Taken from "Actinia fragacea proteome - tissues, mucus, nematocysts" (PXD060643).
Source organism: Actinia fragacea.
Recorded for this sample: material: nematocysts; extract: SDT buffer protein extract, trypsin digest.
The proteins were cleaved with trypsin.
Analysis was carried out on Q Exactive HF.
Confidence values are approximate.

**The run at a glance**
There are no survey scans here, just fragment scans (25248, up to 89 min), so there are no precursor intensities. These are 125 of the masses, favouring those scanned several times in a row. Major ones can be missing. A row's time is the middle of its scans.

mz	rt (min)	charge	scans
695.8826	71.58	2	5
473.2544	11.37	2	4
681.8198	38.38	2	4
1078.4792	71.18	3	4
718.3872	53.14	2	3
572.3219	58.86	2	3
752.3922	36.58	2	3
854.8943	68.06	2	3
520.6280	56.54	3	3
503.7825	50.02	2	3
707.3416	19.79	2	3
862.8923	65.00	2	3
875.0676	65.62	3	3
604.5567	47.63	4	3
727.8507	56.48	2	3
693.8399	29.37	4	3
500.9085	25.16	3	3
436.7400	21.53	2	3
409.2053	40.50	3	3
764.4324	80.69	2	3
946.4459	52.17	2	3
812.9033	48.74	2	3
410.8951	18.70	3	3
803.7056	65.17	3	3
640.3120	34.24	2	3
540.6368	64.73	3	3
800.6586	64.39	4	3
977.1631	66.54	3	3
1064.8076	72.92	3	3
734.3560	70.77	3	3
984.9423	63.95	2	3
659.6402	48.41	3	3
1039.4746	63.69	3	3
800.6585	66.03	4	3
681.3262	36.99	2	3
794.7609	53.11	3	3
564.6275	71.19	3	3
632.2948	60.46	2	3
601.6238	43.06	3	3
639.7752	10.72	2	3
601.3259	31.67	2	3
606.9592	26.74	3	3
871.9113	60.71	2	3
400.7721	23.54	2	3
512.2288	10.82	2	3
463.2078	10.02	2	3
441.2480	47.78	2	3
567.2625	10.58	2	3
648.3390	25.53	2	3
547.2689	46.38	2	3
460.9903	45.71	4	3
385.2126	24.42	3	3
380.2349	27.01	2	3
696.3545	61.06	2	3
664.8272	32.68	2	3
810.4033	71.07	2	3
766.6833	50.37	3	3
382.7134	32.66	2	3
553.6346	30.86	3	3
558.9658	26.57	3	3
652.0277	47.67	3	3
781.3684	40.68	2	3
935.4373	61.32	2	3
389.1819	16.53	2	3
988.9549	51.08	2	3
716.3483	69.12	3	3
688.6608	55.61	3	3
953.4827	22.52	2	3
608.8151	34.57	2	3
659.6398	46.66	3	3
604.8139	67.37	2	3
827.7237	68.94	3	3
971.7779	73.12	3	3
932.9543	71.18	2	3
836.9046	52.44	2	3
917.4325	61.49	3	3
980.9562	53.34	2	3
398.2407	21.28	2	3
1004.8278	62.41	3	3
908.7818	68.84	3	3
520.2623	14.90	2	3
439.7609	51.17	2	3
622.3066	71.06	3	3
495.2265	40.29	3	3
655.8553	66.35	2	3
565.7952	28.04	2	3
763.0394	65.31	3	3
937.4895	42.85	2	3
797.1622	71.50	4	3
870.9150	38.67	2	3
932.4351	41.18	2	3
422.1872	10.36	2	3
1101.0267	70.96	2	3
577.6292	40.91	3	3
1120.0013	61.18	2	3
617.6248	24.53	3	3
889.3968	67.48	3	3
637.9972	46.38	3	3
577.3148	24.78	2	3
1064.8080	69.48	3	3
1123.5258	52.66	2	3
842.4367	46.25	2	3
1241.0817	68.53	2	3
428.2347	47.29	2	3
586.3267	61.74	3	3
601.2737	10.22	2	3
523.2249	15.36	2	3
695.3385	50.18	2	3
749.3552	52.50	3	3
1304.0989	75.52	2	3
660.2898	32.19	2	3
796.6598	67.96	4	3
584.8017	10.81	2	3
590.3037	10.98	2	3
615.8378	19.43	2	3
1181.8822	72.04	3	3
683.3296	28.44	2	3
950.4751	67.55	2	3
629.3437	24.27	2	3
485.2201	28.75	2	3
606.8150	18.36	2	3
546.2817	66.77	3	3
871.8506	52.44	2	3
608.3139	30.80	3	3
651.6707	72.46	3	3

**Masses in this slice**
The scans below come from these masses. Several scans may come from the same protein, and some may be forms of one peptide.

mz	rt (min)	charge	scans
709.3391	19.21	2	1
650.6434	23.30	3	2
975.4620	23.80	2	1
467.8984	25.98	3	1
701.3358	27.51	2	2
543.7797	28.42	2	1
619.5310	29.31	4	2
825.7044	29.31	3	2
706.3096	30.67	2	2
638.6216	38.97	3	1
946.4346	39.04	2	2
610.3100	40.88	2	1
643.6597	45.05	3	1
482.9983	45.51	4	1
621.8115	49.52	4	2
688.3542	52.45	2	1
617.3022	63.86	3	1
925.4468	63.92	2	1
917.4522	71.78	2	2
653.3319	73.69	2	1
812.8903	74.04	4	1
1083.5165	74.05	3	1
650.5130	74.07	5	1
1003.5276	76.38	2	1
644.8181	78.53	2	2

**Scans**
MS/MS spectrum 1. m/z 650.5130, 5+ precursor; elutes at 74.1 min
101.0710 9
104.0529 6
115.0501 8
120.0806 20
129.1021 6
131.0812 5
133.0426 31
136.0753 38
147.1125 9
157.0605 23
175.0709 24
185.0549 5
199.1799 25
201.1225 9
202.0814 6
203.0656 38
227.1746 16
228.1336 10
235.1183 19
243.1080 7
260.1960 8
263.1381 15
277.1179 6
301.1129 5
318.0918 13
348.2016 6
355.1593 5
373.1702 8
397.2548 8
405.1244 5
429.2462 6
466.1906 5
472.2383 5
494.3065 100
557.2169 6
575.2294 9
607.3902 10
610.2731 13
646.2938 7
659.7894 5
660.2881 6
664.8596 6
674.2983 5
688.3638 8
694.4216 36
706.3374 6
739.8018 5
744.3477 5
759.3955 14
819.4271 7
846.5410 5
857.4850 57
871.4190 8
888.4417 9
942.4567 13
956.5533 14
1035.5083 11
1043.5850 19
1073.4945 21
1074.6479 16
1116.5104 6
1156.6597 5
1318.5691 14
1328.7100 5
Ions assigned: 147.1125 is y1 +K, 260.1960 is y2 +L, 397.2548 is y3 +H, 494.3065 is y4 +P, 607.3902 is y5 +I, 694.4216 is y6 +S, 857.4850 is y7 +Y, 429.2462 is y7²⁺, 956.5533 is y8 +V, 1043.5850 is y9 +S, 1156.6597 is y10 +L, 1328.7100 is y12 +GD, 664.8596 is y12²⁺, 203.0656 is b2 +SD, 318.0918 is b3 +D, 405.1244 is b4 +S, 575.2294 is b6 +GL, 674.2983 is b7 +V, 1318.5691 is b12, 659.7894 is b12²⁺, 739.8018 is b13²⁺ +C(cam), 129.1021 is y1-H2O, 185.0549 is b2-H2O, 557.2169 is b6-H2O, 175.0709 is a2, 201.1225 is LS internal, 202.0814 is SN internal, 235.1183 is PH internal, 243.1080 is NQ internal, 263.1381 is VY internal, 301.1129 is QGD internal, 348.2016 is IPH internal, 373.1702 is DSGL internal, 101.0710 is immonium Q, 133.0426 is immonium C(cam), 136.0753 is immonium Y, 660.2881 is b12²⁺ 13C
Sequence: SDDSGLVYHC(cam)LAC(cam)LSNQGDLSVYSIPHLK, very high

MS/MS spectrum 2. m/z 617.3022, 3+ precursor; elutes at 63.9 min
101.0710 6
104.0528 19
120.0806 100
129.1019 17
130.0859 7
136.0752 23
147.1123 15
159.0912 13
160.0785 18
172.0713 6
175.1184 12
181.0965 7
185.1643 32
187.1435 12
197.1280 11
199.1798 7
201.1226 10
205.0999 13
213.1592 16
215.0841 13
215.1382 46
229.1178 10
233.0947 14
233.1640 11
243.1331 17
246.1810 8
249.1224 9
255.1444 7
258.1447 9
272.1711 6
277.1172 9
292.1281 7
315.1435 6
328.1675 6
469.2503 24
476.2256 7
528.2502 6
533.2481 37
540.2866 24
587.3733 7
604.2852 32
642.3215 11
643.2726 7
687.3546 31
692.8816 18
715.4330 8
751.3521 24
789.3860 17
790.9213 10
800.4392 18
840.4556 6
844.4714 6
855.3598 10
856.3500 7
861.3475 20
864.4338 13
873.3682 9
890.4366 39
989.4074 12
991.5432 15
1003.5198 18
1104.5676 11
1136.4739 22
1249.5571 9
Ions assigned: 175.1184 is y1 +R, 272.1711 is y2 +P, 476.2256 is y4 +GM(ox), 533.2481 is y5 +G, 604.2852 is y6 +A, 751.3521 is y7 +F, 864.4338 is y8 +L, 229.1178 is b2 +VE, 873.3682 is b7, 255.1444 is y2-NH3, 469.2503 is y5-CH4SO, 540.2866 is y6-CH4SO, 687.3546 is y7-CH4SO, 800.4392 is y8-CH4SO, 855.3598 is b7-H2O, 856.3500 is b7-NH3, 201.1226 is a2, 101.0710 is immonium Q, 104.0528 is immonium M, 120.0806 is immonium F, 159.0912 is immonium W
Sequence: VEWQDNTILFAGGM(ox)PR, moderate

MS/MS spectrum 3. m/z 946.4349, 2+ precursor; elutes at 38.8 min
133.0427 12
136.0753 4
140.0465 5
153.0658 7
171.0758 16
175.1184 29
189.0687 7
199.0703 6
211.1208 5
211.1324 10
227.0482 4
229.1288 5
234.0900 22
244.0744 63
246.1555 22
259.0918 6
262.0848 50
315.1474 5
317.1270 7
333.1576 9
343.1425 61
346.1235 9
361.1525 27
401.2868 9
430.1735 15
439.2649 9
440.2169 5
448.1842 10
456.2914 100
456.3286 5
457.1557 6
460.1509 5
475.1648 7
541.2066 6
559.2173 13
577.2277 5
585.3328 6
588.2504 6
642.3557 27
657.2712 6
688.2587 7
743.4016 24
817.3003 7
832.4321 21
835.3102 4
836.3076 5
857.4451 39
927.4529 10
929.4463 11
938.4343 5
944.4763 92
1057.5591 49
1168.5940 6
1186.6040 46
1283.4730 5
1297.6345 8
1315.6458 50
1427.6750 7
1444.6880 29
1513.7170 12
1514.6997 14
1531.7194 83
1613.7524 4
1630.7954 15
Ions assigned: 175.1184 is y1 +R, 246.1555 is y2 +A, 456.2914 is y4 +PI, 585.3328 is y5 +E, 642.3557 is y6 +G, 743.4016 is y7 +T, 857.4451 is y8 +N, 944.4763 is y9 +S, 1057.5591 is y10 +L, 1186.6040 is y11 +E, 1315.6458 is y12 +E, 1444.6880 is y13 +E, 1531.7194 is y14 +S, 1630.7954 is y15 +V, 262.0848 is b2 +C(cam)T, 361.1525 is b3 +V, 448.1842 is b4 +S, 577.2277 is b5 +E, 835.3102 is b7 +EE, 229.1288 is y2-NH3, 439.2649 is y4-NH3, 927.4529 is y9-NH3, 1168.5940 is y11-H2O, 1297.6345 is y12-H2O, 1513.7170 is y14-H2O, 1514.6997 is y14-NH3, 1613.7524 is y15-NH3, 244.0744 is b2-H2O, 343.1425 is b3-H2O, 430.1735 is b4-H2O, 559.2173 is b5-H2O, 688.2587 is b6-H2O, 817.3003 is b7-H2O, 133.0427 is a1, 234.0900 is a2, 333.1576 is a3, 259.0918 is EE internal, 346.1235 is SEE internal, 475.1648 is SEEE internal
Sequence: C(cam)TVSEEELSNTGEPIAR, very high

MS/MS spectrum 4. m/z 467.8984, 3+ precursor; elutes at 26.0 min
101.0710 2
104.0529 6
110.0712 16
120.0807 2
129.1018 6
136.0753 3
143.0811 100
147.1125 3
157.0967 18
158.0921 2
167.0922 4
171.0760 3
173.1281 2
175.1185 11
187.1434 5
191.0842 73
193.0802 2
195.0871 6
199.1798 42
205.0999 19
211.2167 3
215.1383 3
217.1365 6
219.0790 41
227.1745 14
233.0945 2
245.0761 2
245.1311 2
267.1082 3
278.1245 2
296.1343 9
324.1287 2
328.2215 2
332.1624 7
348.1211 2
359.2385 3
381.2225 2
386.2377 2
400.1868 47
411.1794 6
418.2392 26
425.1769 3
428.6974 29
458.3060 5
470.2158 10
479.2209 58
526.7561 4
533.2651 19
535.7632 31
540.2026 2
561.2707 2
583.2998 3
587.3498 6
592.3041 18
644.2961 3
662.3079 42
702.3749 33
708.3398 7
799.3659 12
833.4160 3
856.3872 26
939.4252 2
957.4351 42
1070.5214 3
Ions assigned: 175.1185 is y1 +R, 418.2392 is y4 +GSV, 533.2651 is y5 +D, 662.3079 is y6 +E, 799.3659 is y7 +H, 400.1868 is y7²⁺, 856.3872 is y8 +G, 428.6974 is y8²⁺, 957.4351 is y9 +T, 479.2209 is y9²⁺, 1070.5214 is y10 +I, 535.7632 is y10²⁺, 592.3041 is y11²⁺ +L, 219.0790 is b2 +SM, 332.1624 is b3 +L, 158.0921 is y1-NH3, 644.2961 is y6-H2O, 939.4252 is y9-H2O, 470.2158 is y9-H2O²⁺, 526.7561 is y10-H2O²⁺, 583.2998 is y11-H2O²⁺, 191.0842 is a2, 167.0922 is GH-CO internal, 187.1434 is IT-CO internal, 195.0871 is GH internal, 199.1798 is LI-CO internal, 215.1383 is IT internal, 217.1365 is ML-CO internal, 227.1745 is LI internal, 245.0761 is ED internal, 245.1311 is ML internal, 267.1082 is HE internal, 278.1245 is TGH-H2O internal, 296.1343 is TGH internal, 324.1287 is GHE internal, 328.2215 is LIT internal, 425.1769 is TGHE internal, 104.0529 is immonium M, 110.0712 is immonium H
Sequence: SMLITGHEDGSVR, very high

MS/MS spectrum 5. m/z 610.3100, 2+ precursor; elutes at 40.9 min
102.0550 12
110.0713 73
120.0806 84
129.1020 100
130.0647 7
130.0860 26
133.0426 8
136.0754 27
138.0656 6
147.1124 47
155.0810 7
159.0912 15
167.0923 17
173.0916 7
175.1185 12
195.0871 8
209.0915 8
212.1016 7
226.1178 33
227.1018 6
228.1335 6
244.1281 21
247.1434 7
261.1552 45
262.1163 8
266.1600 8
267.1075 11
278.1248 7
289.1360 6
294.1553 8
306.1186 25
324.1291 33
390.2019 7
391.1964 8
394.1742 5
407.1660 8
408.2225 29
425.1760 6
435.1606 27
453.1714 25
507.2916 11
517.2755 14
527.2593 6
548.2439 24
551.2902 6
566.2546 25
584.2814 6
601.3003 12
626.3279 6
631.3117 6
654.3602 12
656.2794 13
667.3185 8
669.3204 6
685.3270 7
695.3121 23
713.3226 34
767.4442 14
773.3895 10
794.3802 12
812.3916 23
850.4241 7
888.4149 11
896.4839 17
Ions assigned: 147.1124 is y1 +K, 261.1552 is y2 +N, 408.2225 is y3 +F, 507.2916 is y4 +V, 654.3602 is y5 +F, 767.4442 is y6 +L, 896.4839 is y7 +E, 517.2755 is y8²⁺ +H, 324.1291 is b3 +EGH, 453.1714 is b4 +E, 566.2546 is b5 +L, 713.3226 is b6 +F, 812.3916 is b7 +V, 129.1020 is y1-H2O, 130.0860 is y1-NH3, 244.1281 is y2-NH3, 391.1964 is y3-NH3, 306.1186 is b3-H2O, 435.1606 is b4-H2O, 548.2439 is b5-H2O, 695.3121 is b6-H2O, 794.3802 is b7-H2O, 102.0550 is a1, 425.1760 is a4, 685.3270 is a6, 601.3003 is precursor-H2O²⁺, 167.0923 is GH-CO internal, 195.0871 is GH internal, 247.1434 is FV internal, 262.1163 is FN internal, 267.1075 is HE internal, 390.2019 is ELF internal, 527.2593 is HELF internal, 110.0713 is immonium H, 120.0806 is immonium F
Sequence: EGHELFVFNK, very high

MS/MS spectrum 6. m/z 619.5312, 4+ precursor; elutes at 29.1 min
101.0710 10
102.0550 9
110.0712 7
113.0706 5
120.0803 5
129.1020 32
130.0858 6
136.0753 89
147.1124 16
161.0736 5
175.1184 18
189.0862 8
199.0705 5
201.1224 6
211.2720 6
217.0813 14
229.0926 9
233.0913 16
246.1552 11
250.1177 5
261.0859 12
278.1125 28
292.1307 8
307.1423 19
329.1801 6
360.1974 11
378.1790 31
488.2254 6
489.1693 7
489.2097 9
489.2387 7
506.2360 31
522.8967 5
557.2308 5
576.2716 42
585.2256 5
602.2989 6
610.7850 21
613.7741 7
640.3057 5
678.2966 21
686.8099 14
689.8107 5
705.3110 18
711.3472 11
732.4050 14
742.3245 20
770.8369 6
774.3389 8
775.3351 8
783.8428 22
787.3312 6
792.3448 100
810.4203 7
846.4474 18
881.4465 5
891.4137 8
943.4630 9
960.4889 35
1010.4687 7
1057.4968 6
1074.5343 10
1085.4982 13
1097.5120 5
Ions assigned: 175.1184 is y1 +R, 246.1552 is y2 +A, 360.1974 is y3 +N, 489.2387 is y4 +E, 576.2716 is y5 +S, 705.3110 is y6 +E, 792.3448 is y7 +S, 891.4137 is y8 +V, 689.8107 is y12²⁺, 1010.4687 is b9, 613.7741 is b11²⁺ +SE, 678.2966 is b12²⁺ +E, 742.3245 is b13²⁺ +Q, 774.3389 is y7-H2O, 488.2254 is y9-NH3²⁺, 783.8428 is b14-H2O²⁺, 161.0736 is a2, 329.1801 is QTV internal, 101.0710 is immonium Q, 102.0550 is immonium E, 110.0712 is immonium H
Sequence: GMKEENALHSEEQTVSESENAR, very high

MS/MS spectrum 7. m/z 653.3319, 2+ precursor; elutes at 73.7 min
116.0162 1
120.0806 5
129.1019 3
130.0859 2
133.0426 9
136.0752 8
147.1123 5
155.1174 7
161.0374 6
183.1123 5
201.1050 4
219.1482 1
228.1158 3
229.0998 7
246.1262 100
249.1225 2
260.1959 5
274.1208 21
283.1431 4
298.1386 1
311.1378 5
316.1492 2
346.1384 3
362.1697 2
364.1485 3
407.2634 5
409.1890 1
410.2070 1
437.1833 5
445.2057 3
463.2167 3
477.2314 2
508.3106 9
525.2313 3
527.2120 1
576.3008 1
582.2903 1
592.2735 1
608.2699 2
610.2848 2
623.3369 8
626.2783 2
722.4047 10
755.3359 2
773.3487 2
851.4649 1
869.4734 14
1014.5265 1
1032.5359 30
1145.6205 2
Ions assigned: 147.1123 is y1 +K, 260.1959 is y2 +L, 407.2634 is y3 +F, 508.3106 is y4 +T, 623.3369 is y5 +D, 722.4047 is y6 +V, 869.4734 is y7 +F, 1032.5359 is y8 +Y, 1145.6205 is y9 +I, 274.1208 is b2 +C(cam)I, 437.1833 is b3 +Y, 129.1019 is y1-H2O, 130.0859 is y1-NH3, 851.4649 is y7-H2O, 1014.5265 is y8-H2O, 133.0426 is a1, 246.1262 is a2, 409.1890 is a3, 249.1225 is TF internal, 283.1431 is YF-CO internal, 298.1386 is VDT-H2O internal, 311.1378 is YF internal, 316.1492 is VDT internal, 346.1384 is DTF-H2O internal, 362.1697 is FVD internal, 364.1485 is DTF internal, 410.2070 is YFV internal, 463.2167 is FVDT internal, 477.2314 is DTFL internal, 525.2313 is YFVD internal, 120.0806 is immonium F, 136.0752 is immonium Y
Sequence: C(cam)IYFVDTFLK, very high

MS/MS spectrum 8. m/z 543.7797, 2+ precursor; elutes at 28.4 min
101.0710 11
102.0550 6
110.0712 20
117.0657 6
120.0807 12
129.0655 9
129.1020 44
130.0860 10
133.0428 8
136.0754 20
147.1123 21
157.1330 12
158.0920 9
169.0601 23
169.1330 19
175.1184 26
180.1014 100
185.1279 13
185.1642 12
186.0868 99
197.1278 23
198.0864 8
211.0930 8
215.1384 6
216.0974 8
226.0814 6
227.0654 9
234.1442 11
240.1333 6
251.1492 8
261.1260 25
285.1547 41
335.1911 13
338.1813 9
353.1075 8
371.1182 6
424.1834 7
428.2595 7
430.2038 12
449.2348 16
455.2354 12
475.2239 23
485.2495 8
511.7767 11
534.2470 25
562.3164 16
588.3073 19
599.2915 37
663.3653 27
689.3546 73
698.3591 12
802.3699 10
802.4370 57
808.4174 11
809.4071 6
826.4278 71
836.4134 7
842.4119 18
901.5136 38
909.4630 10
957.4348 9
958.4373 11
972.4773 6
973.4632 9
Ions assigned: 147.1123 is y1 +K, 234.1442 is y2 +S, 335.1911 is y3 +T, 449.2348 is y4 +N, 562.3164 is y5 +L, 663.3653 is y6 +T, 826.4278 is y7 +Y, 973.4632 is y8 +M(ox), 261.1260 is b2 +LM(ox), 129.1020 is y1-H2O, 130.0860 is y1-NH3, 808.4174 is y7-H2O, 809.4071 is y7-NH3, 909.4630 is y8-CH4SO, 197.1278 is b2-CH4SO, 511.7767 is precursor-CH4SO²⁺, 136.0754 is immonium Y
Sequence: LM(ox)YTLNTSK, very high

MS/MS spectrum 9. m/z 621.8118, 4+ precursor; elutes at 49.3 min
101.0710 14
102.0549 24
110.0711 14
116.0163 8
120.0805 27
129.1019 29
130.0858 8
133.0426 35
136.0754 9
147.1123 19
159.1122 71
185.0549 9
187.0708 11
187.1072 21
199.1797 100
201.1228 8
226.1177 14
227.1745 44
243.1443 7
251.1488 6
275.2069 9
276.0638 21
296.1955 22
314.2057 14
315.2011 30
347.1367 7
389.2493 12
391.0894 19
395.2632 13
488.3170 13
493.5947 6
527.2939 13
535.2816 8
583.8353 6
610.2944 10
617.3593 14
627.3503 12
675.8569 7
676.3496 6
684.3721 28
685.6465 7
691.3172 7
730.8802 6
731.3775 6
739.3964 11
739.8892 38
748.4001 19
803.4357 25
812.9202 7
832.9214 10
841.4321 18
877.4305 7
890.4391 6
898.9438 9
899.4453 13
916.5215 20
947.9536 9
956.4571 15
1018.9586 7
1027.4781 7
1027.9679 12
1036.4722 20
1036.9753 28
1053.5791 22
Ions assigned: 147.1123 is y1 +K, 275.2069 is y2 +K, 389.2493 is y3 +N, 488.3170 is y4 +V, 617.3593 is y5 +E, 803.4357 is y6 +W, 916.5215 is y7 +L, 1053.5791 is y8 +H, 527.2939 is y8²⁺, 583.8353 is y9²⁺ +I, 627.3503 is y10²⁺ +S, 684.3721 is y11²⁺ +N, 748.4001 is y12²⁺ +Q, 812.9202 is y13²⁺ +E, 841.4321 is y14²⁺ +G, 898.9438 is y15²⁺ +D, 956.4571 is y16²⁺ +D, 1036.4722 is y17²⁺ +C(cam), 691.3172 is y17³⁺, 227.1745 is b2 +II, 314.2057 is b3 +S, 129.1019 is y1-H2O, 130.0858 is y1-NH3, 675.8569 is y11-NH3²⁺, 739.3964 is y12-H2O²⁺, 739.8892 is y12-NH3²⁺, 832.9214 is y14-NH3²⁺, 890.4391 is y15-NH3²⁺, 947.9536 is y16-NH3²⁺, 1027.4781 is y17-H2O²⁺, 1027.9679 is y17-NH3²⁺, 296.1955 is b3-H2O, 395.2632 is b4-H2O, 199.1797 is a2, 159.1122 is SV-CO internal, 187.0708 is GE internal, 187.1072 is SV internal, 201.1228 is IS internal, 243.1443 is NK internal, 251.1488 is IH internal, 276.0638 is C(cam)D internal, 347.1367 is SVC(cam) internal, 391.0894 is C(cam)DD internal, 101.0710 is immonium Q, 102.0549 is immonium E, 110.0711 is immonium H, 133.0426 is immonium C(cam), 899.4453 is y15²⁺ 13C, 1036.9753 is y17²⁺ 13C
Sequence: IISVC(cam)DDGEQNSIHLWEVNKK, very high

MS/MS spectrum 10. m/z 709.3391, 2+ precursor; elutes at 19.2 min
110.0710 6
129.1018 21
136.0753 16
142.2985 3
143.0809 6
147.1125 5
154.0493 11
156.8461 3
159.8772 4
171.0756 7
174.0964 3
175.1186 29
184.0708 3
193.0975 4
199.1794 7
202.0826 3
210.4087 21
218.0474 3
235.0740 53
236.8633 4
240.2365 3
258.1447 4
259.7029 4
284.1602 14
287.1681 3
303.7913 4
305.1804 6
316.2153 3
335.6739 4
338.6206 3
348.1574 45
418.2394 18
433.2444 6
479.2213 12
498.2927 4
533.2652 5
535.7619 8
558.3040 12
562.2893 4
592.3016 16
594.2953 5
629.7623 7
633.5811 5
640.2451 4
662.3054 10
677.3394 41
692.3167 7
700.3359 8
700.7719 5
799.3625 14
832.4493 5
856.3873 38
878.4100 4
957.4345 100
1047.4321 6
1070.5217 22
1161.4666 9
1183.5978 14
Relative to scan 4, this peptide measures about 15.99 Da heavier. Recurring here: scan 4's y6, y7, y8, y9, y9²⁺, y10, y10²⁺ and y11²⁺. Moved by the same mass: that scan's b2 to 235.0740, b3 to 348.1574.
Ions assigned: 175.1186 is y1 +R, 418.2394 is y4 +GSV, 533.2652 is y5 +D, 662.3054 is y6 +E, 799.3625 is y7 +H, 856.3873 is y8 +G, 957.4345 is y9 +T, 479.2213 is y9²⁺, 1070.5217 is y10 +I, 535.7619 is y10²⁺, 1183.5978 is y11 +L, 592.3016 is y11²⁺, 235.0740 is b2 +SM(ox), 348.1574 is b3 +L, 562.2893 is b5 +IT, 171.0756 is b2-CH4SO, 284.1602 is b3-CH4SO, 498.2927 is b5-CH4SO, 677.3394 is precursor-CH4SO²⁺, 700.3359 is precursor-H2O²⁺, 110.0710 is immonium H
Sequence: SM(ox)LITGHEDGSVR, very high

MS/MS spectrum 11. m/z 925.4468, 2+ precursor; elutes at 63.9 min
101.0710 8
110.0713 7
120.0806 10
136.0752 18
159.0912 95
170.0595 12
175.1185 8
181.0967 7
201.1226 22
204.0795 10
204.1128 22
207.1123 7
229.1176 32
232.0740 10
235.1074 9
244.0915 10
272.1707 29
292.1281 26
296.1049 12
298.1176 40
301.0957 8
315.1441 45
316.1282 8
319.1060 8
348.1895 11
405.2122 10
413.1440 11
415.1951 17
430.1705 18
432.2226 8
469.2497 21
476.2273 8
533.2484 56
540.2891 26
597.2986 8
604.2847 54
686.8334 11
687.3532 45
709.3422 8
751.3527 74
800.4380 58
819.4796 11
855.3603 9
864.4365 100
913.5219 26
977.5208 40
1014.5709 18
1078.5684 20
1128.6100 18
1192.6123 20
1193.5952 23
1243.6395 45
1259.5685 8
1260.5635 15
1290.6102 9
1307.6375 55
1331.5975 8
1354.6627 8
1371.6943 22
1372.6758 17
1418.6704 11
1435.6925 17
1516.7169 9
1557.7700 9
Ions assigned: 175.1185 is y1 +R, 272.1707 is y2 +P, 476.2273 is y4 +GM(ox), 533.2484 is y5 +G, 604.2847 is y6 +A, 751.3527 is y7 +F, 864.4365 is y8 +L, 977.5208 is y9 +I, 1078.5684 is y10 +T, 1192.6123 is y11 +N, 1307.6375 is y12 +D, 1435.6925 is y13 +Q, 229.1176 is b2 +VE, 415.1951 is b3 +W, 469.2497 is y5-CH4SO, 540.2891 is y6-CH4SO, 687.3532 is y7-CH4SO, 800.4380 is y8-CH4SO, 913.5219 is y9-CH4SO, 1014.5709 is y10-CH4SO, 1128.6100 is y11-CH4SO, 1243.6395 is y12-CH4SO, 1290.6102 is y12-NH3, 1371.6943 is y13-CH4SO, 1418.6704 is y13-NH3, 709.3422 is y13-H2O²⁺, 1557.7700 is y14-CH4SO, 855.3603 is b7-H2O, 201.1226 is a2, 244.0915 is QD internal, 298.1176 is EW-H2O internal, 315.1441 is WQ internal, 316.1282 is EW internal, 430.1705 is WQD internal, 101.0710 is immonium Q, 120.0806 is immonium F, 159.0912 is immonium W
Sequence: VEWQDNTILFAGGM(ox)PR, very high

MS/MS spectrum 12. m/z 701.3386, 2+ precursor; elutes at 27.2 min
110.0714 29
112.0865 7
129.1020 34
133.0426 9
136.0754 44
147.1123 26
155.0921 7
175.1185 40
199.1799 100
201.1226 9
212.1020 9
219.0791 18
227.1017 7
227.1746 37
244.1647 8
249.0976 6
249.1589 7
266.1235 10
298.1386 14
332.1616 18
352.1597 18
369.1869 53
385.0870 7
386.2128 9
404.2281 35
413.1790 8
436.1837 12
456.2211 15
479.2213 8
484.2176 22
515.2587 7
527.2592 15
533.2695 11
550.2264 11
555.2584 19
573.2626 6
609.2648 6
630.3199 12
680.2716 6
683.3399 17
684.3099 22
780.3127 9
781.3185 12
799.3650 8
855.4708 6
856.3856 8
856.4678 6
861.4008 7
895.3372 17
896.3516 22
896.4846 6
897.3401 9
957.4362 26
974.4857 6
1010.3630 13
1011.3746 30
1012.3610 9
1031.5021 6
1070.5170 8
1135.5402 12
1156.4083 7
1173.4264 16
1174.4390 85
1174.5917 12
Same neutral mass as scan 4, at another charge. Shared peaks include that scan's b3, y1, y5, y7, y8, y9, y9²⁺ and y10.
Ions assigned: 175.1185 is y1 +R, 533.2695 is y5, 799.3650 is y7 +HE, 856.3856 is y8 +G, 957.4362 is y9 +T, 479.2213 is y9²⁺, 1070.5170 is y10 +I, 219.0791 is b2 +SM, 332.1616 is b3 +L, 515.2587 is y5-H2O, 110.0714 is immonium H, 112.0865 is immonium R-NH3
Sequence: SMLITGHEDGSVR, high

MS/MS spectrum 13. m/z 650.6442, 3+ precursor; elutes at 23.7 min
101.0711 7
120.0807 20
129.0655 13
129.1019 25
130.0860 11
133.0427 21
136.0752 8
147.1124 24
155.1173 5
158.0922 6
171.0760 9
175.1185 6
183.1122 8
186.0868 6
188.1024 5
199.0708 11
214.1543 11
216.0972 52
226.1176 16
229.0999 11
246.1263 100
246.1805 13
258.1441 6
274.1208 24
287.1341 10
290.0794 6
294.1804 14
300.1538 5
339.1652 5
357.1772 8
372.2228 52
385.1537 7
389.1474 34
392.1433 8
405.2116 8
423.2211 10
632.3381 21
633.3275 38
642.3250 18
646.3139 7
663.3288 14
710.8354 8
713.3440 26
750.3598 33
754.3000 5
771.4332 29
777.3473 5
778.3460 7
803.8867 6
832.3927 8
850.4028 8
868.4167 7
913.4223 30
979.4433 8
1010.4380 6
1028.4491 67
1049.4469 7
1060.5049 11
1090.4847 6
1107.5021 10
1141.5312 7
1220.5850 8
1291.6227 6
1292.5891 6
Ions assigned: 147.1124 is y1 +K, 372.2228 is y3 +PQ, 713.3440 is y6 +PED, 357.1772 is y6²⁺, 850.4028 is y7 +H, 979.4433 is y8 +E, 1107.5021 is y9 +Q, 1220.5850 is y10 +I, 1291.6227 is y11 +A, 646.3139 is y11²⁺, 710.8354 is y12²⁺ +E, 803.8867 is y14²⁺ +SV, 832.3927 is y15²⁺ +G, 216.0972 is b2 +TN, 287.1341 is b3 +A, 129.1019 is y1-H2O, 130.0860 is y1-NH3, 258.1441 is y2-NH3, 1090.4847 is y9-NH3, 199.0708 is b2-NH3, 188.1024 is a2, 300.1538 is VEA internal, 101.0711 is immonium Q
Sequence: TNAGSVEAIQEHPEDPQK, very high
Likely interfering peptide: C(cam)LDYSSNTDVK, 2+, precursor 651.28. Ions: 246.1805 is y2, 274.1208 is b2, 389.1474 is b3, 663.3288 is y6, 750.3598 is y7, 913.4223 is y8, 1028.4491 is y9, 1141.5312 is y10

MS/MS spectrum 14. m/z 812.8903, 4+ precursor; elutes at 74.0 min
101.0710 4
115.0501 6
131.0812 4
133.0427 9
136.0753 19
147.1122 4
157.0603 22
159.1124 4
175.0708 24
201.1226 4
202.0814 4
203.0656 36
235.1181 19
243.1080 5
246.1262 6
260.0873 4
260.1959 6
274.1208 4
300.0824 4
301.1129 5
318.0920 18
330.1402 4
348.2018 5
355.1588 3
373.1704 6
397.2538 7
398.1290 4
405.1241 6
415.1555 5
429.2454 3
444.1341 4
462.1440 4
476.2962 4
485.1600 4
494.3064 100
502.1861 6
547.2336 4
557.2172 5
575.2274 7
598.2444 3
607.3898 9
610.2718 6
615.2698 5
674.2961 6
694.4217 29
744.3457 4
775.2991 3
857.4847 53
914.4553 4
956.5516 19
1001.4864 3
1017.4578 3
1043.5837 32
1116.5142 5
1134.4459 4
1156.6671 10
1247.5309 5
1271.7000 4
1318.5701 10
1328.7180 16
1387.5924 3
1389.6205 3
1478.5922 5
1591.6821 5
The same neutral mass as scan 1, at another charge and at about the same time. Recurring here: that scan's y5, y6, y7, y7²⁺, y8, y9, y10 and y12.
Ions assigned: 147.1122 is y1 +K, 260.1959 is y2 +L, 397.2538 is y3 +H, 494.3064 is y4 +P, 607.3898 is y5 +I, 694.4217 is y6 +S, 857.4847 is y7 +Y, 429.2454 is y7²⁺, 956.5516 is y8 +V, 1043.5837 is y9 +S, 1156.6671 is y10 +L, 1271.7000 is y11 +D, 1328.7180 is y12 +G, 203.0656 is b2 +SD, 318.0920 is b3 +D, 405.1241 is b4 +S, 462.1440 is b5 +G, 575.2274 is b6 +L, 674.2961 is b7 +V, 1134.4459 is b10 +YHC(cam), 1247.5309 is b11 +L, 1318.5701 is b12 +A, 1478.5922 is b13 +C(cam), 1591.6821 is b14 +L, 476.2962 is y4-H2O, 300.0824 is b3-H2O, 444.1341 is b5-H2O, 557.2172 is b6-H2O, 615.2698 is b11-H2O²⁺, 175.0708 is a2, 547.2336 is a6, 201.1226 is LS internal, 202.0814 is SN internal, 235.1181 is PH internal, 243.1080 is NQ internal, 246.1262 is C(cam)L-CO internal, 260.0873 is DSG internal, 274.1208 is C(cam)L internal, 301.1129 is QGD internal, 330.1402 is SNQ internal, 348.2018 is IPH internal, 373.1704 is DSGL internal, 415.1555 is NQGD internal, 101.0710 is immonium Q, 133.0427 is immonium C(cam), 136.0753 is immonium Y
Sequence: SDDSGLVYHC(cam)LAC(cam)LSNQGDLSVYSIPHLK, very high

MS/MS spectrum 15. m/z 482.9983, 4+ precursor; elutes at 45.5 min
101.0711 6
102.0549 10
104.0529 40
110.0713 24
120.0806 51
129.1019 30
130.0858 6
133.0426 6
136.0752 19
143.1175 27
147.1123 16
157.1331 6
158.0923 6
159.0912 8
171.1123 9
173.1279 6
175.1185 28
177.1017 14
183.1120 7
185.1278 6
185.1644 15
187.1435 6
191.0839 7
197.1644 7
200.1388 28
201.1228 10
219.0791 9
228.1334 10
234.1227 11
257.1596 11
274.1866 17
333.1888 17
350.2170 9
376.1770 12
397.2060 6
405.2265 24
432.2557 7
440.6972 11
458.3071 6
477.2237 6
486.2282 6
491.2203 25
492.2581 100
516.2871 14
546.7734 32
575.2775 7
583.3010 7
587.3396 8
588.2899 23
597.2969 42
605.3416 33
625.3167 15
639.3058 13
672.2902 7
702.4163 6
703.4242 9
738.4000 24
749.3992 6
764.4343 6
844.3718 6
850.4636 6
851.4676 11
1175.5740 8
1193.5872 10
Ions assigned: 175.1185 is y1 +R, 274.1866 is y2 +V, 405.2265 is y3 +M, 492.2581 is y4 +S, 605.3416 is y5 +L, 350.2170 is b3 +LVH, 749.3992 is b6 +ENR, 546.7734 is b9²⁺ +VDE, 1193.5872 is b10 +T, 597.2969 is b10²⁺, 158.0923 is y1-NH3, 257.1596 is y2-NH3, 1175.5740 is b10-H2O, 588.2899 is b10-H2O²⁺, 185.1644 is a2, 173.1279 is LS-CO internal, 183.1120 is LS-H2O internal, 191.0839 is SM-CO internal, 201.1228 is LS internal, 219.0791 is SM internal, 102.0549 is immonium E, 104.0529 is immonium M, 110.0713 is immonium H
Sequence: LVHENRVDETMLSMVR, very high

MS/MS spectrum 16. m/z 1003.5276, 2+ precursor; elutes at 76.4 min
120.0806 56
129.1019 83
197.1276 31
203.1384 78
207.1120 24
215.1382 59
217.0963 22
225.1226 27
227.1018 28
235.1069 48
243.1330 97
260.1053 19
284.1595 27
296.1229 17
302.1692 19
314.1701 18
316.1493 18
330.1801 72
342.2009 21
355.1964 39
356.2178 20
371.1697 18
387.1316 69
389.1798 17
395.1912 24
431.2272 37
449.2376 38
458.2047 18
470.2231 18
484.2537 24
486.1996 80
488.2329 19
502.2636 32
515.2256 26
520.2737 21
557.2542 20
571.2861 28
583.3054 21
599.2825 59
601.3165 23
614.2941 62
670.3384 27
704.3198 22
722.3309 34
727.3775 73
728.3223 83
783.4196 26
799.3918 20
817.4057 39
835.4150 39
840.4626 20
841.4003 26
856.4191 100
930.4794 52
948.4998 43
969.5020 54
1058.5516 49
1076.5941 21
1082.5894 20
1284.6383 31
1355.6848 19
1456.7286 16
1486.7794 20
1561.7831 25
Ions assigned: 203.1384 is y2 +LA, 1058.5516 is y9, 1486.7794 is y13, 235.1069 is b2 +FS, 449.2376 is b4 +LT, 520.2737 is b5 +A, 722.3309 is b7 +SD, 835.4150 is b8 +L, 948.4998 is b9 +L, 1076.5941 is b10 +K, 1561.7831 is b14, 314.1701 is y3-H2O, 217.0963 is b2-H2O, 330.1801 is b3-H2O, 431.2272 is b4-H2O, 502.2636 is b5-H2O, 704.3198 is b7-H2O, 817.4057 is b8-H2O, 207.1120 is a2, 284.1595 is SLT-H2O internal, 302.1692 is SLT internal, 316.1493 is SDL internal, 342.2009 is DLL internal, 355.1964 is KPE internal, 356.2178 is LEL internal, 387.1316 is PEC(cam) internal, 486.1996 is PEC(cam)V internal, 515.2256 is KPEC(cam) internal, 599.2825 is PEC(cam)VL internal, 728.3223 is PEC(cam)VLE internal, 120.0806 is immonium F
Sequence: FSLTASDLLKPEC(cam)VLELA, very high

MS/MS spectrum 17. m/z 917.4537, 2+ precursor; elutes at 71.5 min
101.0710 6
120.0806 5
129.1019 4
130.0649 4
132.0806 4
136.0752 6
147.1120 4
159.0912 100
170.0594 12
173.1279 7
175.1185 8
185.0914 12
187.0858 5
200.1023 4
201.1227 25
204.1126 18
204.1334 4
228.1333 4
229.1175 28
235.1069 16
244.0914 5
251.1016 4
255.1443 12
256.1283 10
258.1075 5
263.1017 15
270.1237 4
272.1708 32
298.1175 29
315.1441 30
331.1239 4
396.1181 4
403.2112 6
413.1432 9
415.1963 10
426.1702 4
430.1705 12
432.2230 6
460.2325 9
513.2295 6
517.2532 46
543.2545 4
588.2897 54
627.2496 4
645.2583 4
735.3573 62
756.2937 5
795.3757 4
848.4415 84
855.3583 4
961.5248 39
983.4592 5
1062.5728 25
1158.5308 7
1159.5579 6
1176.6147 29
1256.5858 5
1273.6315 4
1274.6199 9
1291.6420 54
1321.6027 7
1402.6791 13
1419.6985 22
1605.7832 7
Against scan 11, this peptide measures about 15.99 Da lighter. Shared peaks include that scan's b2, b3, y1 and y2. Shifted by that mass: that scan's y4 to 460.2325, y5 to 517.2532, y6 to 588.2897, y7 to 735.3573, y8 to 848.4415.
Ions assigned: 175.1185 is y1 +R, 272.1708 is y2 +P, 403.2112 is y3 +M, 460.2325 is y4 +G, 517.2532 is y5 +G, 588.2897 is y6 +A, 735.3573 is y7 +F, 848.4415 is y8 +L, 961.5248 is y9 +I, 1062.5728 is y10 +T, 1176.6147 is y11 +N, 1291.6420 is y12 +D, 1419.6985 is y13 +Q, 1605.7832 is y14 +W, 229.1175 is b2 +VE, 415.1963 is b3 +W, 543.2545 is b4 +Q, 255.1443 is y2-NH3, 1273.6315 is y12-H2O, 1274.6199 is y12-NH3, 1402.6791 is y13-NH3, 855.3583 is b7-H2O, 201.1227 is a2, 244.0914 is QD internal, 315.1441 is WQ internal, 331.1239 is DNT internal, 430.1705 is WQD internal, 101.0710 is immonium Q, 120.0806 is immonium F, 159.0912 is immonium W
Sequence: VEWQDNTILFAGGMPR, very high

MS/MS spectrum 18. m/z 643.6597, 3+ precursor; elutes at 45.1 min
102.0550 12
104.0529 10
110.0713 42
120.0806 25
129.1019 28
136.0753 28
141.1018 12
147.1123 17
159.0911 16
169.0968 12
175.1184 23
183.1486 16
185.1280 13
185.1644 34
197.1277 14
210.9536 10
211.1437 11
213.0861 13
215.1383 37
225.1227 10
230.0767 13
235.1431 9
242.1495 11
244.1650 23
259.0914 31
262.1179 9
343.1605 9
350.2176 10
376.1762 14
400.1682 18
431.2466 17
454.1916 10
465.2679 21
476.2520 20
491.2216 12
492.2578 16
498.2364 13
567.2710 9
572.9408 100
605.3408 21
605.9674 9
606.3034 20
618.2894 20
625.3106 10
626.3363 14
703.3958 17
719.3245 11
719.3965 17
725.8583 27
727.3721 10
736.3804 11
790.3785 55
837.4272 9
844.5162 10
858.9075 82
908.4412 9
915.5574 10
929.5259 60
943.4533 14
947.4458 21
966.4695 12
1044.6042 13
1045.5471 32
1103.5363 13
The same neutral mass as scan 15, at another charge and at about the same time. Recurring here: scan 15's b3, y1, y4 and y5.
Ions assigned: 175.1184 is y1 +R, 492.2578 is y4 +SMV, 605.3408 is y5 +L, 736.3804 is y6 +M, 837.4272 is y7 +T, 966.4695 is y8 +E, 725.8583 is y12²⁺, 790.3785 is y13²⁺ +E, 858.9075 is y14²⁺ +H, 572.9408 is y14³⁺, 908.4412 is y15²⁺ +V, 605.9674 is y15³⁺, 350.2176 is b3 +LVH, 185.1644 is a2, 102.0550 is immonium E, 104.0529 is immonium M, 110.0713 is immonium H
Sequence: LVHENRVDETMLSMVR, very high

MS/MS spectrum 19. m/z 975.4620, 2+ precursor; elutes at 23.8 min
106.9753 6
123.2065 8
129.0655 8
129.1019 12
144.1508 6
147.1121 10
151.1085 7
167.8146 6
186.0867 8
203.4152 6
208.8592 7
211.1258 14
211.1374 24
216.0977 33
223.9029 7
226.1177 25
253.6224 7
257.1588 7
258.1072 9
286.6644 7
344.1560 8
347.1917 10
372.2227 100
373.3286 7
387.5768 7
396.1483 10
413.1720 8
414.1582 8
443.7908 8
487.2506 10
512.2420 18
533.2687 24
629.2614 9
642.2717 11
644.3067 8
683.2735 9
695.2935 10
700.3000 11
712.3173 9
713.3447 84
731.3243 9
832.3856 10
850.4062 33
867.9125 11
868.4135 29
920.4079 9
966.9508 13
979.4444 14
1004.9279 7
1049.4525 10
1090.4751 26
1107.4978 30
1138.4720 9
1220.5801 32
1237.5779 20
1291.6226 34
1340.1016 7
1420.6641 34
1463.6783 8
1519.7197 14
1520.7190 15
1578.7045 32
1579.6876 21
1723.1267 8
Same neutral mass as scan 13, at another charge and at about the same time. Shared peaks include scan 13's y3, y6, y7, y8, y9, y10, y11 and y15²⁺.
Ions assigned: 147.1121 is y1 +K, 372.2227 is y3 +PQ, 487.2506 is y4 +D, 713.3447 is y6 +PE, 850.4062 is y7 +H, 979.4444 is y8 +E, 1107.4978 is y9 +Q, 1220.5801 is y10 +I, 1291.6226 is y11 +A, 1420.6641 is y12 +E, 1519.7197 is y13 +V, 832.3856 is y15²⁺ +GS, 867.9125 is y16²⁺ +A, 216.0977 is b2 +TN, 344.1560 is b4 +AG, 1237.5779 is b12, 1463.6783 is b14 +PE, 1578.7045 is b15 +D, 129.1019 is y1-H2O, 257.1588 is y2-H2O, 1090.4751 is y9-NH3, 413.1720 is b5-H2O, 414.1582 is b5-NH3, 512.2420 is b6-H2O, 642.2717 is b7-NH3, 712.3173 is b8-H2O, 966.9508 is precursor-NH3²⁺, 129.0655 is AG internal, 186.0867 is NA internal, 226.1177 is PQ internal, 258.1072 is QE internal, 1520.7190 is y13 13C
Sequence: TNAGSVEAIQEHPEDPQK, very high

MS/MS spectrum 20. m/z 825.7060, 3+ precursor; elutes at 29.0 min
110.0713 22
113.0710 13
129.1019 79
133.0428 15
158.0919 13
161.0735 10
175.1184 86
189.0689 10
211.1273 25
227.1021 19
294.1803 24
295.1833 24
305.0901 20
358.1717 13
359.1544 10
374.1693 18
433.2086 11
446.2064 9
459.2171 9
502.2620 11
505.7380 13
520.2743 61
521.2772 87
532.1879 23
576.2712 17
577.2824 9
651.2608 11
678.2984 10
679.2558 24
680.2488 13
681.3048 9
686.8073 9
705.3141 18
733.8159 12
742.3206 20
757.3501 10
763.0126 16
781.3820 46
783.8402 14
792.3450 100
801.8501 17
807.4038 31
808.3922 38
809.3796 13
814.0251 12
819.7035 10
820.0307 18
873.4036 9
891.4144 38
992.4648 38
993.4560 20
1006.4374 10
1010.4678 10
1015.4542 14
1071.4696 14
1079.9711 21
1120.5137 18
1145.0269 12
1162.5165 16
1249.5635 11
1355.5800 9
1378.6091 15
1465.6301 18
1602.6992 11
The same neutral mass as scan 6, in a different charge state and at about the same time. The peaks in common include that scan's b9, b12²⁺, b13²⁺, y1, y5, y6, y7 and y8.
Ions assigned: 175.1184 is y1 +R, 576.2712 is y5, 705.3141 is y6 +E, 792.3450 is y7 +S, 891.4144 is y8 +V, 992.4648 is y9 +T, 1120.5137 is y10 +Q, 1249.5635 is y11 +E, 1378.6091 is y12 +E, 1465.6301 is y13 +S, 1602.6992 is y14 +H, 801.8501 is y14²⁺, 1015.4542 is y18²⁺, 1079.9711 is y19²⁺ +E, 763.0126 is y20³⁺ +K, 189.0689 is b2 +GM, 446.2064 is b4 +KE, 873.4036 is b8, 1010.4678 is b9 +H, 505.7380 is b9²⁺, 1355.5800 is b12 +SEE, 678.2984 is b12²⁺, 742.3206 is b13²⁺ +Q, 158.0919 is y1-NH3, 1006.4374 is y18-H2O²⁺, 1071.4696 is y19-NH3²⁺, 993.4560 is b9-NH3, 733.8159 is b13-NH3²⁺, 783.8402 is b14-H2O²⁺, 161.0735 is a2, 819.7035 is precursor-H2O³⁺, 820.0307 is precursor-NH3³⁺, 359.1544 is EQT internal, 110.0713 is immonium H
Sequence: GMKEENALHSEEQTVSESENAR, very high

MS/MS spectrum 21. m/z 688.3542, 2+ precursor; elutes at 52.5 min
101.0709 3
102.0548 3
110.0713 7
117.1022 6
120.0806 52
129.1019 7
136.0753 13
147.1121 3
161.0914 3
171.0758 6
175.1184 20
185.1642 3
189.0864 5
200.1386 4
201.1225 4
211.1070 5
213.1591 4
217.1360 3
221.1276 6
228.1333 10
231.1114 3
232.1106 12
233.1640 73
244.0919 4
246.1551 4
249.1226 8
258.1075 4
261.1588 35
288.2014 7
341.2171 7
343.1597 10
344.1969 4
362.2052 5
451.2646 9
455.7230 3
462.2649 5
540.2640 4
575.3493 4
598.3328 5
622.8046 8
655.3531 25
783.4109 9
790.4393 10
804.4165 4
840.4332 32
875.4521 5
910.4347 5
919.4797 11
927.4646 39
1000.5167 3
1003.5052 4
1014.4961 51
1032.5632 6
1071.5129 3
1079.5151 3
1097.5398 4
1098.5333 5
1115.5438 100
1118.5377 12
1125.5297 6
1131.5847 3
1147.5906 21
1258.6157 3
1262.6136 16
Ions assigned: 175.1184 is y1 +R, 288.2014 is y2 +L, 451.2646 is y3 +Y, 598.3328 is y4 +F, 655.3531 is y5 +G, 783.4109 is y6 +Q, 840.4332 is y7 +G, 927.4646 is y8 +S, 1014.4961 is y9 +S, 1115.5438 is y10 +T, 1262.6136 is y11 +F, 261.1588 is b2 +IF, 362.2052 is b3 +T, 910.4347 is y8-NH3, 455.7230 is y8-NH3²⁺, 1097.5398 is y10-H2O, 622.8046 is y11-H2O²⁺, 344.1969 is b3-H2O, 233.1640 is a2, 161.0914 is TS-CO internal, 171.0758 is TS-H2O internal, 189.0864 is TS internal, 221.1276 is FT-CO internal, 231.1114 is FT-H2O internal, 249.1226 is FT internal, 101.0709 is immonium Q, 120.0806 is immonium F, 136.0753 is immonium Y
Sequence: IFTSSGQGFYLR, very high

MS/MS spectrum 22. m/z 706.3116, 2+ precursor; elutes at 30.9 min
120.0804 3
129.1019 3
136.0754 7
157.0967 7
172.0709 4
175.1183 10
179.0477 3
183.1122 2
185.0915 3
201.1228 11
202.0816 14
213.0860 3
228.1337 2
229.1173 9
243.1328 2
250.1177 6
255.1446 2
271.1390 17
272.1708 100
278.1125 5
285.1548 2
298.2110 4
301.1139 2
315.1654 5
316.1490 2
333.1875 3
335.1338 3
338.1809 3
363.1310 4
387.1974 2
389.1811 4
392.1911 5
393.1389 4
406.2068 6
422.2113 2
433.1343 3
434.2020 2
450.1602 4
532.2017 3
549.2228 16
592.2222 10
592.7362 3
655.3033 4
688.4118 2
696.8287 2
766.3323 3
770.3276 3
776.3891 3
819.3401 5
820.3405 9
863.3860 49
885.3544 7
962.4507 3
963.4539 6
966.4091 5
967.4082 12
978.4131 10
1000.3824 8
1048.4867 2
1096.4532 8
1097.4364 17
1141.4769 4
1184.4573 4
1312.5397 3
Ions assigned: 175.1183 is y1 +R, 272.1708 is y2 +P, 387.1974 is y3 +D, 766.3323 is y6 +YTD, 863.3860 is y7 +P, 978.4131 is y8 +D, 1141.4769 is y9 +Y, 1312.5397 is y11 +GN, 157.0967 is b2 +VG, 271.1390 is b3 +N, 434.2020 is b4 +Y, 549.2228 is b5 +D, 255.1446 is y2-NH3, 532.2017 is b5-NH3, 129.1019 is a2, 406.2068 is a4, 172.0709 is GN internal, 185.0915 is DP-CO internal, 213.0860 is DP internal, 250.1177 is NY-CO internal, 278.1125 is NY internal, 335.1338 is GNY internal, 393.1389 is NYD internal, 450.1602 is GNYD internal, 592.2222 is PYTDD internal, 136.0754 is immonium Y
Sequence: VGNYDPYTDDPR, very high

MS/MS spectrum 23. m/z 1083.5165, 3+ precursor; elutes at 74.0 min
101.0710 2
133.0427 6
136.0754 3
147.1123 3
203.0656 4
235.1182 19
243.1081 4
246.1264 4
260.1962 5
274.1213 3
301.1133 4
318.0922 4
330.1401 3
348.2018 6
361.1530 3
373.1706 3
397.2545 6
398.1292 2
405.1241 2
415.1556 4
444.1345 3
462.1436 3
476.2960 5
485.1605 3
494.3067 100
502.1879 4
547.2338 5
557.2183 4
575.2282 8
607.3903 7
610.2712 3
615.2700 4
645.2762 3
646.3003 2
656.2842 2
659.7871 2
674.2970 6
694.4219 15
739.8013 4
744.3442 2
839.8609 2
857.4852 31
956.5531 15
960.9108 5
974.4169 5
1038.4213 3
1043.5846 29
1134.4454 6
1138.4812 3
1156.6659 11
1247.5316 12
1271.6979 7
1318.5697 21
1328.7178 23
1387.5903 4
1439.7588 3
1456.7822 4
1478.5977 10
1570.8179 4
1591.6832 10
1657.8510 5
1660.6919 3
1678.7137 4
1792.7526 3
The same neutral mass as scan 1, at another charge and at about the same time. The peaks in common include that scan's y4, y5, y6, y7, y8, y9, y10 and y12.
Ions assigned: 147.1123 is y1 +K, 260.1962 is y2 +L, 397.2545 is y3 +H, 494.3067 is y4 +P, 607.3903 is y5 +I, 694.4219 is y6 +S, 857.4852 is y7 +Y, 956.5531 is y8 +V, 1043.5846 is y9 +S, 1156.6659 is y10 +L, 1271.6979 is y11 +D, 1328.7178 is y12 +G, 1456.7822 is y13 +Q, 1570.8179 is y14 +N, 1657.8510 is y15 +S, 203.0656 is b2 +SD, 318.0922 is b3 +D, 405.1241 is b4 +S, 462.1436 is b5 +G, 575.2282 is b6 +L, 674.2970 is b7 +V, 974.4169 is b9 +YH, 1134.4454 is b10 +C(cam), 1247.5316 is b11 +L, 1318.5697 is b12 +A, 659.7871 is b12²⁺, 1478.5977 is b13 +C(cam), 739.8013 is b13²⁺, 1591.6832 is b14 +L, 1678.7137 is b15 +S, 839.8609 is b15²⁺, 1792.7526 is b16 +N, 960.9108 is b17²⁺ +Q, 476.2960 is y4-H2O, 1439.7588 is y13-NH3, 444.1345 is b5-H2O, 557.2183 is b6-H2O, 656.2842 is b7-H2O, 615.2700 is b11-H2O²⁺, 1660.6919 is b15-H2O, 1038.4213 is b19-NH3²⁺, 1138.4812 is b21-NH3²⁺, 547.2338 is a6, 646.3003 is a7, 235.1182 is PH internal, 243.1081 is NQ internal, 246.1264 is C(cam)L-CO internal, 274.1213 is C(cam)L internal, 301.1133 is QGD internal, 330.1401 is SNQ internal, 348.2018 is IPH internal, 361.1530 is C(cam)LS internal, 373.1706 is DSGL internal, 415.1556 is NQGD internal, 101.0710 is immonium Q, 133.0427 is immonium C(cam), 136.0754 is immonium Y
Sequence: SDDSGLVYHC(cam)LAC(cam)LSNQGDLSVYSIPHLK, very high

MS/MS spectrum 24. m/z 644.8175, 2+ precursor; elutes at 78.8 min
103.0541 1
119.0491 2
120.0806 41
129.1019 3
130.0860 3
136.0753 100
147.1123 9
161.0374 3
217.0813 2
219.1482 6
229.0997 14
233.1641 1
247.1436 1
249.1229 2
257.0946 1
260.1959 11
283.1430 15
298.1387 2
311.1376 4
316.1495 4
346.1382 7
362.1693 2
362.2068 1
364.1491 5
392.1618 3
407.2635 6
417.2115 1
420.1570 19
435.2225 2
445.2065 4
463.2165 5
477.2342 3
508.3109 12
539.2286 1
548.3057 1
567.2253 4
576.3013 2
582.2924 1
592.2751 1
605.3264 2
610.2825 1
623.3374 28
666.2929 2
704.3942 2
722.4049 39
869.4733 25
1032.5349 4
Against scan 7, the neutral mass is about 17.03 Da lighter. Recurring here: scan 7's y1, y2, y3, y4, y5, y6, y7 and y8. Moved by the same mass: that scan's b2 to 257.0946, b3 to 420.1570.
Ions assigned: 147.1123 is y1 +K, 260.1959 is y2 +L, 407.2635 is y3 +F, 508.3109 is y4 +T, 623.3374 is y5 +D, 722.4049 is y6 +V, 869.4733 is y7 +F, 1032.5349 is y8 +Y, 257.0946 is b2 +C(pyrocam)I, 420.1570 is b3 +Y, 567.2253 is b4 +F, 666.2929 is b5 +V, 129.1019 is y1-H2O, 130.0860 is y1-NH3, 605.3264 is y5-H2O, 704.3942 is y6-H2O, 229.0997 is a2, 392.1618 is a3, 539.2286 is a4, 217.0813 is DT internal, 219.1482 is FV-CO internal, 247.1436 is FV internal, 249.1229 is TF internal, 283.1430 is YF-CO internal, 298.1387 is VDT-H2O internal, 311.1376 is YF internal, 316.1495 is VDT internal, 346.1382 is DTF-H2O internal, 362.1693 is FVD internal, 362.2068 is TFL internal, 364.1491 is DTF internal, 463.2165 is FVDT internal, 477.2342 is DTFL internal, 120.0806 is immonium F, 136.0753 is immonium Y
Sequence: C(pyrocam)IYFVDTFLK, moderate

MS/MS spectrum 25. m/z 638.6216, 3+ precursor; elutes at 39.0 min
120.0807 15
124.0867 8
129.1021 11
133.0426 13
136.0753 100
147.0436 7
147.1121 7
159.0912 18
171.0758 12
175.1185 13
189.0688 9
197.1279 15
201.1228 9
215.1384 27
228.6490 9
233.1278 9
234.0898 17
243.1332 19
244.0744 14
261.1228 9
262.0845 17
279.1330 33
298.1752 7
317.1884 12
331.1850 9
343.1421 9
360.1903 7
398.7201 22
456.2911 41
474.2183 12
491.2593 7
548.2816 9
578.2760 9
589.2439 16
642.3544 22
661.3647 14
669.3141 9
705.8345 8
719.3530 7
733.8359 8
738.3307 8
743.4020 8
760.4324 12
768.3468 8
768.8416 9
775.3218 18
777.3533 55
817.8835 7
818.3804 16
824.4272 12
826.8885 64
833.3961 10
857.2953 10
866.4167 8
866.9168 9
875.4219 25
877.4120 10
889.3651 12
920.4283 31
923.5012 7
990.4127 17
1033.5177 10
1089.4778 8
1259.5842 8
Compared with scan 3, this peptide measures about 21.99 Da heavier. The peaks in common include that scan's b2, y1, y4, y6 and y7. Moved by the same mass: that scan's b7 to 857.2953.
Ions assigned: 175.1185 is y1 +R, 456.2911 is y4 +PIA, 228.6490 is y4²⁺, 642.3544 is y6 +GE, 743.4020 is y7 +T, 669.3141 is y12²⁺, 733.8359 is y13²⁺ +E, 777.3533 is y14²⁺ +S, 826.8885 is y15²⁺ +V, 877.4120 is y16²⁺ +T, 262.0845 is b2 +C(cam)T, 857.2953 is b7, 768.3468 is y14-H2O²⁺, 768.8416 is y14-NH3²⁺, 817.8835 is y15-H2O²⁺, 818.3804 is y15-NH3²⁺, 244.0744 is b2-H2O, 343.1421 is b3-H2O, 133.0426 is a1, 234.0898 is a2
Sequence: C(cam)TVSEEELSNTGEPIAR and a sodium ion in place of a proton (+21.982 Da), position not fixed by the fragments, high

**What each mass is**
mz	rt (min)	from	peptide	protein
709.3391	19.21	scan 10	SM(ox)LITGHEDGSVR	Lethal(2) giant larvae protein homolog 1-like isoform X1 (A0A6P8I5D4)
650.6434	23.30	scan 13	TNAGSVEAIQEHPEDPQK	Lethal(2) giant larvae protein homolog 1-like isoform X1 (A0A6P8I5D4)
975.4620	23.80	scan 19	TNAGSVEAIQEHPEDPQK	Lethal(2) giant larvae protein homolog 1-like isoform X1 (A0A6P8I5D4)
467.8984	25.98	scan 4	SMLITGHEDGSVR	Lethal(2) giant larvae protein homolog 1-like isoform X1 (A0A6P8I5D4)
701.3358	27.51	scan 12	SMLITGHEDGSVR	Lethal(2) giant larvae protein homolog 1-like isoform X1 (A0A6P8I5D4)
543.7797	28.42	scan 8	LM(ox)YTLNTSK	Lethal(2) giant larvae protein homolog 1-like isoform X1 (A0A6P8I5D4)
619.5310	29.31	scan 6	GMKEENALHSEEQTVSESENAR	Lethal(2) giant larvae protein homolog 1-like isoform X1 (A0A6P8I5D4)
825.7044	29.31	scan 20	GMKEENALHSEEQTVSESENAR	Lethal(2) giant larvae protein homolog 1-like isoform X1 (A0A6P8I5D4)
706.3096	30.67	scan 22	VGNYDPYTDDPR	Lethal(2) giant larvae protein homolog 1-like isoform X1 (A0A6P8I5D4)
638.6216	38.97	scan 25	C(cam)TVSEEELSNTGEPIAR plus a sodium ion in place of a proton (+21.982 Da), site not determined	Lethal(2) giant larvae protein homolog 1-like isoform X1 (A0A6P8I5D4)
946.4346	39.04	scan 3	C(cam)TVSEEELSNTGEPIAR	Lethal(2) giant larvae protein homolog 1-like isoform X1 (A0A6P8I5D4)
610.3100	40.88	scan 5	EGHELFVFNK	Lethal(2) giant larvae protein homolog 1-like isoform X1 (A0A6P8I5D4)
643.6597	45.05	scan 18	LVHENRVDETMLSMVR	Lethal(2) giant larvae protein homolog 1-like isoform X1 (A0A6P8I5D4)
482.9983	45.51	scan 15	LVHENRVDETMLSMVR	Lethal(2) giant larvae protein homolog 1-like isoform X1 (A0A6P8I5D4)
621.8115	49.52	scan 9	IISVC(cam)DDGEQNSIHLWEVNKK	Lethal(2) giant larvae protein homolog 1-like isoform X1 (A0A6P8I5D4)
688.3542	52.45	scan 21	IFTSSGQGFYLR	Lethal(2) giant larvae protein homolog 1-like isoform X1 (A0A6P8I5D4)
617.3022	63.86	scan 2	VEWQDNTILFAGGM(ox)PR (uncertain)	Lethal(2) giant larvae protein homolog 1-like isoform X1 (A0A6P8I5D4), if the peptide is right
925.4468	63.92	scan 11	VEWQDNTILFAGGM(ox)PR	Lethal(2) giant larvae protein homolog 1-like isoform X1 (A0A6P8I5D4)
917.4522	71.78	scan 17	VEWQDNTILFAGGMPR	Lethal(2) giant larvae protein homolog 1-like isoform X1 (A0A6P8I5D4)
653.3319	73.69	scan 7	C(cam)IYFVDTFLK	Lethal(2) giant larvae protein homolog 1-like isoform X1 (A0A6P8I5D4)
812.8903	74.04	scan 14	SDDSGLVYHC(cam)LAC(cam)LSNQGDLSVYSIPHLK	Lethal(2) giant larvae protein homolog 1-like isoform X1 (A0A6P8I5D4)
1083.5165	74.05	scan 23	SDDSGLVYHC(cam)LAC(cam)LSNQGDLSVYSIPHLK	Lethal(2) giant larvae protein homolog 1-like isoform X1 (A0A6P8I5D4)
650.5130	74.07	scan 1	SDDSGLVYHC(cam)LAC(cam)LSNQGDLSVYSIPHLK	Lethal(2) giant larvae protein homolog 1-like isoform X1 (A0A6P8I5D4)
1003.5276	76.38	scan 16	FSLTASDLLKPEC(cam)VLELA	Lethal(2) giant larvae protein homolog 1-like isoform X1 (A0A6P8I5D4)
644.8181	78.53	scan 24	C(pyrocam)IYFVDTFLK (uncertain)	Lethal(2) giant larvae protein homolog 1-like isoform X1 (A0A6P8I5D4), if the peptide is right

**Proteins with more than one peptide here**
- Scans 1, 3, 4, 5, 6, 7, 8, 9, 10, 11, 12, 13, 14, 15, 16, 17, 18, 19, 20, 21, 22, 23 and 25: 14 peptides of Lethal(2) giant larvae protein homolog 1-like isoform X1 (LOC116296285, A0A6P8I5D4, Actinia tenebrosa). These scans cover residues 21-30, 93-113, 185-202, 283-298, 429-441, 452-460, 487-498, 620-636, 687-712, 840-868, 888-899, 907-924 and 1074-1095 of its 1192 residues. Scans 2 and 24 may belong here too.